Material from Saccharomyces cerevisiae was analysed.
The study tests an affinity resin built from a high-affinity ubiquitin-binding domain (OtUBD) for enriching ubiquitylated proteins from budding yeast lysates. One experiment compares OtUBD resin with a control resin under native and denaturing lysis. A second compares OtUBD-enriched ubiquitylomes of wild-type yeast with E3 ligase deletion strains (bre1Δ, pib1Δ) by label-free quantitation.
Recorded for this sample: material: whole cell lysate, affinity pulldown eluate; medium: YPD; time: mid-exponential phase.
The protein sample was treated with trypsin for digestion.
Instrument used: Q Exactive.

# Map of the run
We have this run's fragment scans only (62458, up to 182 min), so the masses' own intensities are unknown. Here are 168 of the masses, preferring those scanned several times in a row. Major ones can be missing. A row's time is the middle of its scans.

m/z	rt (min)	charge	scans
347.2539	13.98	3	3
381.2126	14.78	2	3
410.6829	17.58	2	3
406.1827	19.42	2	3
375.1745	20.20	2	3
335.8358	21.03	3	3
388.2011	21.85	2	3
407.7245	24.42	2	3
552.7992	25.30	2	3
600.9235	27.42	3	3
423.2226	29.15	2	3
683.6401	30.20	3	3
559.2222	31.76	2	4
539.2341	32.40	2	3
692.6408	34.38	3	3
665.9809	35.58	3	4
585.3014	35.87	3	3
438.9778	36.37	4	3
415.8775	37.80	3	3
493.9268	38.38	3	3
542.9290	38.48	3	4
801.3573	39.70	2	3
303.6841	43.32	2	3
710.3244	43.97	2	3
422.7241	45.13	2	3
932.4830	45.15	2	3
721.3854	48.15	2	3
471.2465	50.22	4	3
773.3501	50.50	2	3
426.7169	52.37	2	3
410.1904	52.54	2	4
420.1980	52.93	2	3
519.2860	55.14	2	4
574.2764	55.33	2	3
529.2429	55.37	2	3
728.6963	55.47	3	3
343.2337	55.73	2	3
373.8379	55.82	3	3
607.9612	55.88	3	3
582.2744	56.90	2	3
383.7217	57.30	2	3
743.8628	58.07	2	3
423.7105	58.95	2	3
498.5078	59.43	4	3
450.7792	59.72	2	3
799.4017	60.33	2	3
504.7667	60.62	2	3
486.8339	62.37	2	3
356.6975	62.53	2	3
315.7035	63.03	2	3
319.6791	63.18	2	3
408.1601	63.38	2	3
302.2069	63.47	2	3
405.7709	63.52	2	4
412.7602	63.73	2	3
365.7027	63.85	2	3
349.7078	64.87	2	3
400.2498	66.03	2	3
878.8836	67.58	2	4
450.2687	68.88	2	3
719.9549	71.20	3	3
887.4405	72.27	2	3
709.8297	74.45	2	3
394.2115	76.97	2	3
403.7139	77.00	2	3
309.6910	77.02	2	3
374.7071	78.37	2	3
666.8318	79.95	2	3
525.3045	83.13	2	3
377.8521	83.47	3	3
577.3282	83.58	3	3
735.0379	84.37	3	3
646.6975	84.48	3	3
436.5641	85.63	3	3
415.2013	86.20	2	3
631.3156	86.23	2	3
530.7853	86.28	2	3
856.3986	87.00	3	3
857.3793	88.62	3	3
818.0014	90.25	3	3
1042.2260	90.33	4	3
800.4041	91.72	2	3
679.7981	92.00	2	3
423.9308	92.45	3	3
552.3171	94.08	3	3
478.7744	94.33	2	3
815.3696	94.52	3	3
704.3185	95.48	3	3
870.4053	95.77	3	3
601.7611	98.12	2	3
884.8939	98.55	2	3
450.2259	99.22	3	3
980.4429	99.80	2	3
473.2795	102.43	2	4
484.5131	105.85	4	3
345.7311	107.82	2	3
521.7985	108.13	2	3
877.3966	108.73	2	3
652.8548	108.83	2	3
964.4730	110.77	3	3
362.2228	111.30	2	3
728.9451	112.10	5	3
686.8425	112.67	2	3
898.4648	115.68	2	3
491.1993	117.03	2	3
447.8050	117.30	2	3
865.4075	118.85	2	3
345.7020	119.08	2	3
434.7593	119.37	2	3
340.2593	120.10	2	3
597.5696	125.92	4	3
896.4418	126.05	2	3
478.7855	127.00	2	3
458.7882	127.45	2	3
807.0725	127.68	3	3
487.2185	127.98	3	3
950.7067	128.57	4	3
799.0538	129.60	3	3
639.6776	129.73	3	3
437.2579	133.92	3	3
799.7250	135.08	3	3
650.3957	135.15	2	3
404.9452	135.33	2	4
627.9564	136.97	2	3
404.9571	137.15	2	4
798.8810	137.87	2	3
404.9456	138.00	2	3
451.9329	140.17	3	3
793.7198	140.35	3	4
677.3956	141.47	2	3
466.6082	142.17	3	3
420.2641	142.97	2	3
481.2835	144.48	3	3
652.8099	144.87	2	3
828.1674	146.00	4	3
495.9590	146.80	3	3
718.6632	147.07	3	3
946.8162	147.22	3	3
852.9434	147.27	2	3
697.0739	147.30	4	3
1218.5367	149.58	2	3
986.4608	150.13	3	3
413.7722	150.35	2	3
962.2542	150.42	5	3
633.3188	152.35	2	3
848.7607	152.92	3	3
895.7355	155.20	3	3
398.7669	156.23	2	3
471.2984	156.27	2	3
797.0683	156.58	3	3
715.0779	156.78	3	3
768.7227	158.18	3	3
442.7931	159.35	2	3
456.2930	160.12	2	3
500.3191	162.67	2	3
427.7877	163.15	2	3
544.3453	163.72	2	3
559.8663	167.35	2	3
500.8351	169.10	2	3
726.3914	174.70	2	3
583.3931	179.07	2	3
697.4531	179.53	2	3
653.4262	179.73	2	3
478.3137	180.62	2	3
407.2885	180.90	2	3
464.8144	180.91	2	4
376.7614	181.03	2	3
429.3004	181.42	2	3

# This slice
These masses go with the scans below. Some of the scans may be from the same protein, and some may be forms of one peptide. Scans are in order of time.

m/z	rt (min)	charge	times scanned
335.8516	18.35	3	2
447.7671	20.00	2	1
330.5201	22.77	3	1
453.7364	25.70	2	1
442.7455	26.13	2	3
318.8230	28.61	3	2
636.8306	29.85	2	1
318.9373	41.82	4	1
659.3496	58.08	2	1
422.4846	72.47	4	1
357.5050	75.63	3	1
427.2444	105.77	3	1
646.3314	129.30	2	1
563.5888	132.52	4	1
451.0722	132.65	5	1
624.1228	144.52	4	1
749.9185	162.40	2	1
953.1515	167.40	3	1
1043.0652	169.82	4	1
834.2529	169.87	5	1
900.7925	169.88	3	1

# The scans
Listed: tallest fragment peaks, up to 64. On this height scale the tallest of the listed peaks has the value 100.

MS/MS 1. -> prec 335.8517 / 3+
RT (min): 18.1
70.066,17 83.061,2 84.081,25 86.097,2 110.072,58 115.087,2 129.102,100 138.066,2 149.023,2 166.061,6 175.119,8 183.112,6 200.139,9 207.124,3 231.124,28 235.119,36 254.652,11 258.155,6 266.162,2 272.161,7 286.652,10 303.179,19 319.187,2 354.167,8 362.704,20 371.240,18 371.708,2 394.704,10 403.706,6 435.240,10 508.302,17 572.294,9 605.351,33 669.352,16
Ions assigned: 175.119 y1, 435.240 y3, 572.294 y4, 286.652 y4²⁺, 669.352 y5, 403.706 y6²⁺, 200.139 b2, 258.155 y2-CH4SO, 371.240 y3-CH4SO, 508.302 y4-CH4SO, 254.652 y4-CH4SO²⁺, 605.351 y5-CH4SO, 371.708 y6-CH4SO²⁺, 183.112 b2-NH3, 319.187 b3-H2O, 70.066 immonium P, 84.081 immonium K-NH3, 86.097 immonium L/I, 110.072 immonium H
Interpretation: AKHPHLM[Oxidation]R - 0.99
From: Elongation factor 1-gamma 2 (TEF4, P36008)

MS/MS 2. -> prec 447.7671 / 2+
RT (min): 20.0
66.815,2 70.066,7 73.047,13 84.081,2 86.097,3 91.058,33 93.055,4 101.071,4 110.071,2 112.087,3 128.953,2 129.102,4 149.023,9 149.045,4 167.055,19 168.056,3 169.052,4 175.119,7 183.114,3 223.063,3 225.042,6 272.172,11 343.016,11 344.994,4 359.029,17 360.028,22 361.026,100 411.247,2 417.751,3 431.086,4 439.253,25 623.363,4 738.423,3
Ions assigned: 175.119 y1, 272.172 y2, 623.363 b5, 411.247 y3-NH3, 183.114 a2, 439.253 precursor-NH3²⁺, 70.066 immonium P, 84.081 immonium K-NH3, 101.071 immonium Q, 112.087 immonium R-NH3
Interpretation: [Gln->pyro-Glu]-QVQKRPR - 0.30
From: Small ribosomal subunit protein eS7A (RPS7A, P26786) (or a close relative), if the peptide is right

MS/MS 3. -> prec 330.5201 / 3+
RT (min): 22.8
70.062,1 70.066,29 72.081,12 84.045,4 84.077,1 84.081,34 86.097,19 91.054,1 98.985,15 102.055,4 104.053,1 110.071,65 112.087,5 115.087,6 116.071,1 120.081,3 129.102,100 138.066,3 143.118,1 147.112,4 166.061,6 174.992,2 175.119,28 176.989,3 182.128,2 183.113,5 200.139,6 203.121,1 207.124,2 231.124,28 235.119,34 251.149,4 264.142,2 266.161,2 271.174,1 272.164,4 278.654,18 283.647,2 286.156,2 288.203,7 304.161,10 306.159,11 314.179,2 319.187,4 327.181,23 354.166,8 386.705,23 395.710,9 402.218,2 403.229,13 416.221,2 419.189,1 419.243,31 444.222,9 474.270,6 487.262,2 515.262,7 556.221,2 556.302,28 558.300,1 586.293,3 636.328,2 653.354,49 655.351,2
Compared with scan 1, the neutral mass is about 15.99 Da lighter. Shared peaks include that scan's b2 and y1. Shifted by that mass, divided by the ion's charge: that scan's y3 to 419.243, y4 to 556.302, y4²⁺ to 278.654, y5 to 653.354, y6²⁺ to 395.710.
Ions assigned: 175.119 y1, 306.159 y2, 419.243 y3, 556.302 y4, 278.654 y4²⁺, 653.354 y5, 327.181 y5²⁺, 395.710 y6²⁺, 264.142 y6³⁺, 200.139 b2, 286.156 b5²⁺, 402.218 y3-NH3, 636.328 y5-NH3, 182.128 b2-H2O, 183.113 b2-NH3, 319.187 b3-H2O, 207.124 int HP-CO, 235.119 int HP, 251.149 int HL, 266.161 int KH, 70.066 immonium P, 84.081 immonium K-NH3, 86.097 immonium L/I, 104.053 immonium M, 110.071 immonium H, 112.087 immonium R-NH3
Interpretation: AKHPHLMR - 0.99
From: Elongation factor 1-gamma 2 (TEF4, P36008)

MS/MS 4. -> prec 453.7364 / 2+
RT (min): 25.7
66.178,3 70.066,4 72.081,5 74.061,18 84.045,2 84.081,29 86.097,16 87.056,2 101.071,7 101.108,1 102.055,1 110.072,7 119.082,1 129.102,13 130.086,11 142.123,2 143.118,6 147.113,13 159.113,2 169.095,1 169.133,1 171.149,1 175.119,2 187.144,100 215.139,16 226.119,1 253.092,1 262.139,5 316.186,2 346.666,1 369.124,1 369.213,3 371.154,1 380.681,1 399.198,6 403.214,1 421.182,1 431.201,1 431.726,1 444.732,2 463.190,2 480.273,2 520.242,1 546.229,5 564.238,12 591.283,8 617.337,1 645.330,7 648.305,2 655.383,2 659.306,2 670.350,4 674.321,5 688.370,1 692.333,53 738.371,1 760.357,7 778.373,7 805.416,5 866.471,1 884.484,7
Ions assigned: nothing assigned
Interpretation: unassigned

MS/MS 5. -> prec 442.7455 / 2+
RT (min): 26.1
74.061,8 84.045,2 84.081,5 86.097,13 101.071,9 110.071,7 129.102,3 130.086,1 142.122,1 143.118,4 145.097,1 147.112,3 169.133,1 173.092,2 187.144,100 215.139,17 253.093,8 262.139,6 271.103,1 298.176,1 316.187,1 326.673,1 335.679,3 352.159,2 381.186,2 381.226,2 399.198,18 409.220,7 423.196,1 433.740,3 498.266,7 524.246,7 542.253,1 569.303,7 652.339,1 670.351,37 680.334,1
Ions assigned: 147.112 y1, 262.139 y2, 399.198 y3, 498.266 y4, 569.303 y5, 670.351 y6, 335.679 y6²⁺, 215.139 b2, 316.187 b3, 129.102 y1-H2O, 130.086 y1-NH3, 381.186 y3-H2O, 652.339 y6-H2O, 326.673 y6-H2O²⁺, 298.176 b3-H2O, 74.061 a1, 187.144 a2, 433.740 precursor-H2O²⁺, 145.097 int TA-CO, 173.092 int TA, 253.093 int HD, 352.159 int VHD, 409.220 int TAVH, 423.196 int AVHD, 84.081 immonium K-NH3, 86.097 immonium L/I, 110.071 immonium H
Interpretation: TLTAVHDK - 0.99
From: Small ribosomal subunit protein eS7A (RPS7A, P26786) (or a close relative)

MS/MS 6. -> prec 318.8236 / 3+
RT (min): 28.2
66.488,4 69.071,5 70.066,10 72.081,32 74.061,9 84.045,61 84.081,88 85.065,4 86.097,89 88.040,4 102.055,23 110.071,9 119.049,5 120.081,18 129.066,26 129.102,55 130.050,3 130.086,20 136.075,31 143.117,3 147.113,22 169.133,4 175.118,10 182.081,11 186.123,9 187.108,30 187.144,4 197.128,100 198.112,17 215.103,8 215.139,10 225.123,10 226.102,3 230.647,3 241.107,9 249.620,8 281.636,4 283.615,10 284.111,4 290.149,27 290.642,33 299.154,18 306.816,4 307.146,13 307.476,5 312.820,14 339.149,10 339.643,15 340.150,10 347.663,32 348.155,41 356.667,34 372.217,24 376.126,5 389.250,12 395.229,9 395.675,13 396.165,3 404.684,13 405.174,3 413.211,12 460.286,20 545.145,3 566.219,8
Ions assigned: 147.113 y1, 74.061 y1²⁺, 389.250 y4, 460.286 y5, 230.647 y5²⁺, 356.667 y7²⁺, 413.211 y8²⁺, 566.219 b5, 404.684 b8²⁺, 129.102 y1-H2O, 130.086 y1-NH3, 372.217 y4-NH3, 347.663 y7-H2O²⁺, 348.155 y7-NH3²⁺, 225.123 b2-H2O, 395.675 b8-H2O²⁺, 396.165 b8-NH3²⁺, 102.055 a1, 215.139 a2, 312.820 precursor-H2O³⁺, 72.081 immonium V, 84.045 immonium E-H2O, 84.081 immonium K-NH3, 86.097 immonium L/I
Interpretation: EIDVAGGKK, carrying a calcium ion in place of two protons (+37.947 Da) at an undetermined site - 0.90
From: Small ribosomal subunit protein eS7A (RPS7A, P26786)

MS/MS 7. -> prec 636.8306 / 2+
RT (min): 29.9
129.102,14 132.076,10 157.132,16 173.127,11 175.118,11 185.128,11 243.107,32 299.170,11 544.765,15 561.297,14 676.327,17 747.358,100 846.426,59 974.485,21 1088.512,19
Ions assigned: 175.118 y1, 561.297 y4, 676.327 y5, 747.358 y6, 846.426 y7, 974.485 y8, 544.765 y9²⁺, 185.128 b2, 299.170 b3, 157.132 a2, 243.107 int NQ
Interpretation: LANQVADEKER - 0.99
From: Elongation factor 1-gamma 2 (TEF4, P36008)

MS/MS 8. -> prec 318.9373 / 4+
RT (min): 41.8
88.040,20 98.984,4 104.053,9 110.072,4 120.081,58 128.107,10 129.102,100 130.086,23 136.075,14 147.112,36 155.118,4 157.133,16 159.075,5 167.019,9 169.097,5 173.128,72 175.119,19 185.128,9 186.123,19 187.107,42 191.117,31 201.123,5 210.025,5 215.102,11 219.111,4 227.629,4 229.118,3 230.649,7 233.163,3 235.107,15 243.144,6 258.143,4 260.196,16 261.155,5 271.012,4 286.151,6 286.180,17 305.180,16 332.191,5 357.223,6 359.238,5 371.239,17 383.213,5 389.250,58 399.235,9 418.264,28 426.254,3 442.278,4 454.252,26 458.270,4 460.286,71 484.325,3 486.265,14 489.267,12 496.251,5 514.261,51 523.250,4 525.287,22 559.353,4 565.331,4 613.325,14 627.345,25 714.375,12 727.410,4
Against scan 6, the neutral mass is about 318.27 Da heavier. Recurring here: scan 6's y1, y4, y5 and y5²⁺.
Ions assigned: 147.112 y1, 389.250 y4, 460.286 y5, 230.649 y5²⁺, 559.353 y6, 201.123 b2, 357.223 b3, 486.265 b4, 714.375 b6, 129.102 y1-H2O, 130.086 y1-NH3, 371.239 y4-H2O, 173.128 a2, 458.270 a4, 243.144 int GGK, 399.235 int IRE, 514.261 int REID, 88.040 immonium D
Interpretation: SIREIDVAGGKK - 0.99
From: Small ribosomal subunit protein eS7A (RPS7A, P26786)

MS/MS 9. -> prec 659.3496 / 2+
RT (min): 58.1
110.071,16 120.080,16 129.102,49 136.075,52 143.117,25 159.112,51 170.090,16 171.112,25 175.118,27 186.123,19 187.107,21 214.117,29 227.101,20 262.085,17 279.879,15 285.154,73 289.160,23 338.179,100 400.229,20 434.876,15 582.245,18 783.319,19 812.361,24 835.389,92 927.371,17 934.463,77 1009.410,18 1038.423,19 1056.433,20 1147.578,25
Ions assigned: 175.118 y1, 400.229 y3, 934.463 y8, 1147.578 y10, 171.112 b2, 285.154 b3, 143.117 a2, 159.112 int VS-CO, 186.123 int VN-CO, 187.107 int VS, 214.117 int VN, 136.075 immonium Y
Interpretation: AVNVVSQGYPQR - 0.99
From: Killer toxin-resistance protein 5 (KRE5, P22023)

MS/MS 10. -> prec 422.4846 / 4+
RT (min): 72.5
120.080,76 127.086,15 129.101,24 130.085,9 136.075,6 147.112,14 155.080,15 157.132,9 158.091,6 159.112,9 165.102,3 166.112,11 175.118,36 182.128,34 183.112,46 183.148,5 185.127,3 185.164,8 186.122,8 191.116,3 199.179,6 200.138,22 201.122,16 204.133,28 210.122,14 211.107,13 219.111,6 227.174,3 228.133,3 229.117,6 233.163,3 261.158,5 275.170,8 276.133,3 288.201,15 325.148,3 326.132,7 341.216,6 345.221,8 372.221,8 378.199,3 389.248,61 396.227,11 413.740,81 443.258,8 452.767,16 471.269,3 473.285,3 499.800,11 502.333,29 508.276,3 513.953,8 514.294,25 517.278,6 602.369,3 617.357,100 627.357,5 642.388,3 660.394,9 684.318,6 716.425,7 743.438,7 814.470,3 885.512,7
Ions assigned: 175.118 y1, 166.112 y2²⁺, 396.227 y6²⁺, 452.767 y7²⁺, 471.269 y11³⁺, 513.953 y12³⁺, 276.133 b2, 684.318 b5, 158.091 y1-NH3, 627.357 y5-NH3, 120.080 immonium F
Interpretation: FQDRHVIFLAERR - 0.98
From: Small ribosomal subunit protein eS7A (RPS7A, P26786)
Probably co-isolated: QVDLTLR, charge 2, m/z 422.75; its peaks: 228.133 b2, 288.201 y2, 389.248 y3, 502.333 y4, 617.357 y5, 716.425 y6

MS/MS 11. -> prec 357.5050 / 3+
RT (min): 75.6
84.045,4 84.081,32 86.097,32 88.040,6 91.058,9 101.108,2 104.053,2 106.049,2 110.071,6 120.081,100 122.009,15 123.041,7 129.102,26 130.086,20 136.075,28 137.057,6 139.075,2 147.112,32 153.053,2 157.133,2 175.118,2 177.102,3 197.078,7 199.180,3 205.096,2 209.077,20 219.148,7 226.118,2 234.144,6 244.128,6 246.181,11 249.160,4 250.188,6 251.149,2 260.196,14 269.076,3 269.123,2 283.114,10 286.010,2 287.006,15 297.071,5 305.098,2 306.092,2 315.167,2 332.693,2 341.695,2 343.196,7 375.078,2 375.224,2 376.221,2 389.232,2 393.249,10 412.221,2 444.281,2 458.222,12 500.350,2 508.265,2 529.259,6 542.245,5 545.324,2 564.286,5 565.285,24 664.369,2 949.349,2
Ions assigned: 147.112 y1, 246.181 y2, 393.249 y3, 542.245 y4, 244.128 b2, 343.196 b3, 458.222 b4, 529.259 b5, 129.102 y1-H2O, 130.086 y1-NH3, 376.221 y3-NH3, 226.118 b2-H2O, 101.108 a1, 84.081 immonium K-NH3, 88.040 immonium D, 120.081 immonium F
Interpretation: KDVDAC[Methylthio]FVK - 0.99
From: Elongation factor 1-gamma 2 (TEF4, P36008)

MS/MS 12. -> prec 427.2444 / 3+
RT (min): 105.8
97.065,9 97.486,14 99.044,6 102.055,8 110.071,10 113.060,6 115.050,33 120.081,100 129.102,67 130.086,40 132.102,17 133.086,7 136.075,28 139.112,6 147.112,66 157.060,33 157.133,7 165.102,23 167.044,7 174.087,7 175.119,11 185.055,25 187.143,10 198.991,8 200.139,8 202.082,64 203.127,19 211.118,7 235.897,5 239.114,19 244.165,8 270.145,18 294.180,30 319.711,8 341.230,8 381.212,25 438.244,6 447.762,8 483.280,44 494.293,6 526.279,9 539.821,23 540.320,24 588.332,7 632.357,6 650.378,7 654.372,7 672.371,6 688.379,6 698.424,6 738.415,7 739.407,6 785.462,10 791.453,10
Ions assigned: 147.112 y1, 294.180 y2, 381.212 y3, 494.293 y4, 738.415 y6, 447.762 y7²⁺, 483.280 y8²⁺, 539.821 y9²⁺, 202.082 b2, 129.102 y1-H2O, 130.086 y1-NH3, 588.332 y10-NH3²⁺, 185.055 b2-NH3, 174.087 a2, 341.230 int IAR, 120.081 immonium F, 540.320 y9²⁺ iso1
Interpretation: SNIARPFLSFK - 0.99
From: Elongation factor 1-gamma 2 (TEF4, P36008)

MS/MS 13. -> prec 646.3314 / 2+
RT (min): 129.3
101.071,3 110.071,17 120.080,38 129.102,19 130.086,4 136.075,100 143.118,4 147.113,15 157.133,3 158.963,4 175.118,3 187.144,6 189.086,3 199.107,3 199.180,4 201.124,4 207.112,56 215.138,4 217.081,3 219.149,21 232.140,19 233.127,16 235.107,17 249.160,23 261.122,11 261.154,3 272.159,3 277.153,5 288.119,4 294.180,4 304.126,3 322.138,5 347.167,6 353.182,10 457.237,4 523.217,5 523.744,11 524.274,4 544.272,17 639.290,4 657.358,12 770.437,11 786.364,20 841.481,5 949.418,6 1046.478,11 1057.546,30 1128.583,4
Ions assigned: 147.113 y1, 294.180 y2, 457.237 y3, 544.272 y4, 657.358 y5, 770.437 y6, 841.481 y7, 1057.546 y9, 1128.583 y10, 235.107 b2, 322.138 b3, 129.102 y1-H2O, 130.086 y1-NH3, 277.153 y2-NH3, 304.126 b3-H2O, 207.112 a2, 189.086 int SE-CO, 201.124 int IS, 217.081 int SE, 288.119 int ASE, 120.080 immonium F, 136.075 immonium Y
Interpretation: YASEALISYFK - 0.99
From: Elongation factor 1-gamma 2 (TEF4, P36008)

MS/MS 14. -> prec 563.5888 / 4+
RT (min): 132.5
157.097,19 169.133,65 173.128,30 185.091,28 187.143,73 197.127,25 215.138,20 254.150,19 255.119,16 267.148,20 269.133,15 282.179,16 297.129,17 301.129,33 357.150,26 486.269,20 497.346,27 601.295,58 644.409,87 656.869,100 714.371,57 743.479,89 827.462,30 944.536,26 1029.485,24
Ions assigned: 944.536 y8, 656.869 y12²⁺, 497.346 b5, 644.409 b6, 743.479 b7
Interpretation: KALAIFVPVPSLAGFHKVQTK - 0.90
From: Small ribosomal subunit protein eS7A (RPS7A, P26786)

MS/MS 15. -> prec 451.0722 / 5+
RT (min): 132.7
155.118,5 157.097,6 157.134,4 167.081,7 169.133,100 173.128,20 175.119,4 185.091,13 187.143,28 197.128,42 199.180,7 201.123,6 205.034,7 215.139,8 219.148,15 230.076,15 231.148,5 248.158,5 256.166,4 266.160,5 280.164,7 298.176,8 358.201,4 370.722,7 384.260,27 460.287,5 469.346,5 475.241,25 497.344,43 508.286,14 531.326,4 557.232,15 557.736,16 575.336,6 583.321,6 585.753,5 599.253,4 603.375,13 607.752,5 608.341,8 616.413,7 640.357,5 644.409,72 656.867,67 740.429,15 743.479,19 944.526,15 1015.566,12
The same neutral mass as scan 14, at another charge and at about the same time. Recurring here: scan 14's b5, b6, b7, y8 and y12²⁺.
Ions assigned: 248.158 y2, 603.375 y5, 740.429 y6, 370.722 y6²⁺, 944.526 y8, 1015.566 y9, 508.286 y9²⁺, 608.341 y11²⁺, 656.867 y12²⁺, 384.260 b4, 497.344 b5, 644.409 b6, 743.479 b7, 358.201 y3-H2O, 469.346 a5, 616.413 a6, 157.097 int PS-CO, 167.081 int PS-H2O, 169.133 int VP-CO, 173.128 int SL-CO, 185.091 int PS, 197.128 int VP, 201.123 int SL, 256.166 int ALA, 266.160 int HK, 280.164 int PSL-H2O, 298.176 int PSL
Interpretation: KALAIFVPVPSLAGFHKVQTK - 0.99
From: Small ribosomal subunit protein eS7A (RPS7A, P26786)

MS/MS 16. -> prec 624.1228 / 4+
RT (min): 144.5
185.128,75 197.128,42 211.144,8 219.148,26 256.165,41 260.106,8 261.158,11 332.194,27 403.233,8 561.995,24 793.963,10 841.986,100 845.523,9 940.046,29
Ions assigned: 845.523 y7, 841.986 y15²⁺, 940.046 y17²⁺, 185.128 b2, 256.165 b3, 197.128 int VP, 261.158 int IF, 332.194 int AIF
Interpretation: ALAIFVPVPSLAGFHKVQTKLTR - 0.60
From: Small ribosomal subunit protein eS7A (RPS7A, P26786), if the peptide is right

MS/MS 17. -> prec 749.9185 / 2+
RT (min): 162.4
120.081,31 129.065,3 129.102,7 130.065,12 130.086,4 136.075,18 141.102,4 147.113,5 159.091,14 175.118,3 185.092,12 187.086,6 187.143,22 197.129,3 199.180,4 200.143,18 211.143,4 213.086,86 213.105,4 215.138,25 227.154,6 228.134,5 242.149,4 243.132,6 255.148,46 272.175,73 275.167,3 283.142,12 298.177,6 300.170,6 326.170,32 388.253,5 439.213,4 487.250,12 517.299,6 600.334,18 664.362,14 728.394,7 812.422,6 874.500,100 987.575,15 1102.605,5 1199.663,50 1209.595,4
Ions assigned: 147.113 y1, 275.167 y2, 388.253 y3, 517.299 y4, 664.362 y5, 874.500 y7, 987.575 y8, 1102.605 y9, 1199.663 y10, 600.334 y10²⁺, 300.170 b2, 129.102 y1-H2O, 130.086 y1-NH3, 272.175 a2, 185.092 int PD-CO, 211.143 int LP, 213.086 int PD, 215.138 int EL-CO, 242.149 int LQ, 243.132 int EL, 326.170 int LPD, 487.250 int PLFE, 728.394 int PLFELQ, 120.081 immonium F, 159.091 immonium W
Interpretation: WLPDIPLFELQK - 0.99
From: Killer toxin-resistance protein 5 (KRE5, P22023)

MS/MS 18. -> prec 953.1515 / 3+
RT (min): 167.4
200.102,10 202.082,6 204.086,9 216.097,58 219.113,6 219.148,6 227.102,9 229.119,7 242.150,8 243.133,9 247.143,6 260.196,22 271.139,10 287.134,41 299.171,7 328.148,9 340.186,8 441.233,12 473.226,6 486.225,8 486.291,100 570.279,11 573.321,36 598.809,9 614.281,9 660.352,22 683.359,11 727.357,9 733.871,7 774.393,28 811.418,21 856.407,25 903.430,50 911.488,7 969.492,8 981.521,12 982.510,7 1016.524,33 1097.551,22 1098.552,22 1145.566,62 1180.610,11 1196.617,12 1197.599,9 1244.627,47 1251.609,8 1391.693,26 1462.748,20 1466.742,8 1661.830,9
Ions assigned: 260.196 y2, 486.291 y4, 573.321 y5, 660.352 y6, 774.393 y7, 903.430 y8, 1016.524 y9, 1145.566 y10, 1244.627 y11, 1391.693 y12, 1462.748 y13, 1661.830 y15, 216.097 b2, 287.134 b3, 614.281 b6, 727.357 b7, 856.407 b8, 969.492 b9, 1097.551 b10, 1196.617 b11, 1466.742 b14, 200.102 int QA, 202.082 int NS, 219.113 int AF, 219.148 int FV-CO, 227.102 int PE, 229.119 int VE, 242.150 int LQ, 243.133 int EL, 247.143 int FV, 271.139 int AQA, 299.171 int QVA, 328.148 int PTE, 340.186 int PEL, 441.233 int PTEL, 473.226 int TELE, 570.279 int PTELE, 683.359 int PTELEL, 1098.552 b10 iso1
Interpretation: SQAPTELELQVAQAFVELENSSPELK - 0.99
From: Small ribosomal subunit protein eS7A (RPS7A, P26786)

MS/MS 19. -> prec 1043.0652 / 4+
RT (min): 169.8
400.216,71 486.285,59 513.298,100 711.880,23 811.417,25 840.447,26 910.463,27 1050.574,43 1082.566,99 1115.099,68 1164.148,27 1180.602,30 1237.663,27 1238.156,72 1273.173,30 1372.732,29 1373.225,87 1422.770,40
Ions assigned: 1050.574 y18²⁺, 1115.099 y19²⁺, 1238.156 y21²⁺, 1373.225 y24²⁺, 513.298 b5, 840.447 b8, 1082.566 b10, 1422.770 b13, 400.216 int LSQA
Interpretation: ILSQAPTELELQVAQAFVELEN[Deamidated]SSPELKAELRPLQFK isolated at M+2 - 0.30; else ILSQAPTELELQVAQAFVELENSSPELKAELRPLQFK isolated at M+3 - 0.20; else ILSQAPTELELQVAQAFVELENSSPELKAELRPLQ[Deamidated]FK isolated at M+2 - 0.10
Either deamidation, or the instrument picked a heavier isotope.
From: Small ribosomal subunit protein eS7A (RPS7A, P26786), if the peptide is right

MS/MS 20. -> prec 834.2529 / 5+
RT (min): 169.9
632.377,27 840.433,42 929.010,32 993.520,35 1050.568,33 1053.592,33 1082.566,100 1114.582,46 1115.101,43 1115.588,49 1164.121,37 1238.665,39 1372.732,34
Ions assigned: 632.377 y5, 929.010 y16²⁺, 993.520 y17²⁺, 1114.582 y19²⁺, 1164.121 y20²⁺, 1372.732 y24²⁺, 840.433 b8, 1082.566 b10
Interpretation: ILSQAPTELELQVAQAFVELENSSPELKAELRPLQFK isolated at M+1 - 0.55
From: Small ribosomal subunit protein eS7A (RPS7A, P26786), if the peptide is right

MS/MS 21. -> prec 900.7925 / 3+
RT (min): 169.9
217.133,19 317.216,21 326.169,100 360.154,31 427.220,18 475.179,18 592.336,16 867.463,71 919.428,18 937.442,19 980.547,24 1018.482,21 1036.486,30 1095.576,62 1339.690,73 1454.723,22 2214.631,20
Ions assigned: 317.216 y3, 592.336 y5, 867.463 y7, 980.547 y8, 1095.576 y9, 1339.690 y11, 1454.723 y12, 1036.486 b9, 919.428 b8-H2O, 1018.482 b9-H2O, 326.169 int EVP, 360.154 int DPF, 475.179 int DPFD
Interpretation: VLYM[Oxidation]SPTEVPLDPFDIFQFQGLK - 0.90
From: Killer toxin-resistance protein 5 (KRE5, P22023)

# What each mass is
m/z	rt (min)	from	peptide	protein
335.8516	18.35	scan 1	AKHPHLM[Oxidation]R	TEF4
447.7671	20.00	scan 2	[Gln->pyro-Glu]-QVQKRPR (only a guess)	RPS7A (or a close relative), if the peptide is right
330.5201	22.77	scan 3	AKHPHLMR	TEF4
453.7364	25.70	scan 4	unknown	-
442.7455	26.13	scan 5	TLTAVHDK	RPS7A (or a close relative)
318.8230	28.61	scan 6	EIDVAGGKK plus a calcium ion in place of two protons (+37.947 Da), site not determined	RPS7A
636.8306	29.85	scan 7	LANQVADEKER	TEF4
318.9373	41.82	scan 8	SIREIDVAGGKK	RPS7A
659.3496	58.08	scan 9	AVNVVSQGYPQR	KRE5
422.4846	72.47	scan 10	FQDRHVIFLAERR	RPS7A
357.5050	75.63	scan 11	KDVDAC[Methylthio]FVK	TEF4
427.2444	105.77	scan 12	SNIARPFLSFK	TEF4
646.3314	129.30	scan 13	YASEALISYFK	TEF4
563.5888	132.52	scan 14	KALAIFVPVPSLAGFHKVQTK	RPS7A
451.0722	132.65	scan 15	KALAIFVPVPSLAGFHKVQTK	RPS7A
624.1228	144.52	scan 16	ALAIFVPVPSLAGFHKVQTKLTR (uncertain)	RPS7A, if the peptide is right
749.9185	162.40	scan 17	WLPDIPLFELQK	KRE5
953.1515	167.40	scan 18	SQAPTELELQVAQAFVELENSSPELK	RPS7A
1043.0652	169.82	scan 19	ILSQAPTELELQVAQAFVELEN[Deamidated]SSPELKAELRPLQFK isolated at M+2 (only a guess)	RPS7A, if the peptide is right
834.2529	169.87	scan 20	ILSQAPTELELQVAQAFVELENSSPELKAELRPLQFK isolated at M+1 (uncertain)	RPS7A, if the peptide is right
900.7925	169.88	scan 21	VLYM[Oxidation]SPTEVPLDPFDIFQFQGLK	KRE5

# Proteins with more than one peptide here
- Scans 1, 3, 7, 11, 12 and 13: 5 peptides of Elongation factor 1-gamma 2 (TEF4, P36008). These scans cover residues 15-25, 69-79, 106-116, 124-132 and 180-187 of its 412 residues.
- Scans 5, 6, 8, 10, 14, 15 and 18: 6 peptides of Small ribosomal subunit protein eS7A (RPS7A, P26786). These scans cover residues 10-35, 45-76, 85-97 and 117-124 of its 190 residues. 1 of the peptides could also come from a close relative. Scans 2, 16, 19 and 20 may belong here too.
- Scans 9, 17 and 21: 3 peptides of Killer toxin-resistance protein 5 (KRE5, P22023). These scans cover residues 485-496, 757-768 and 1199-1221 of its 1365 residues.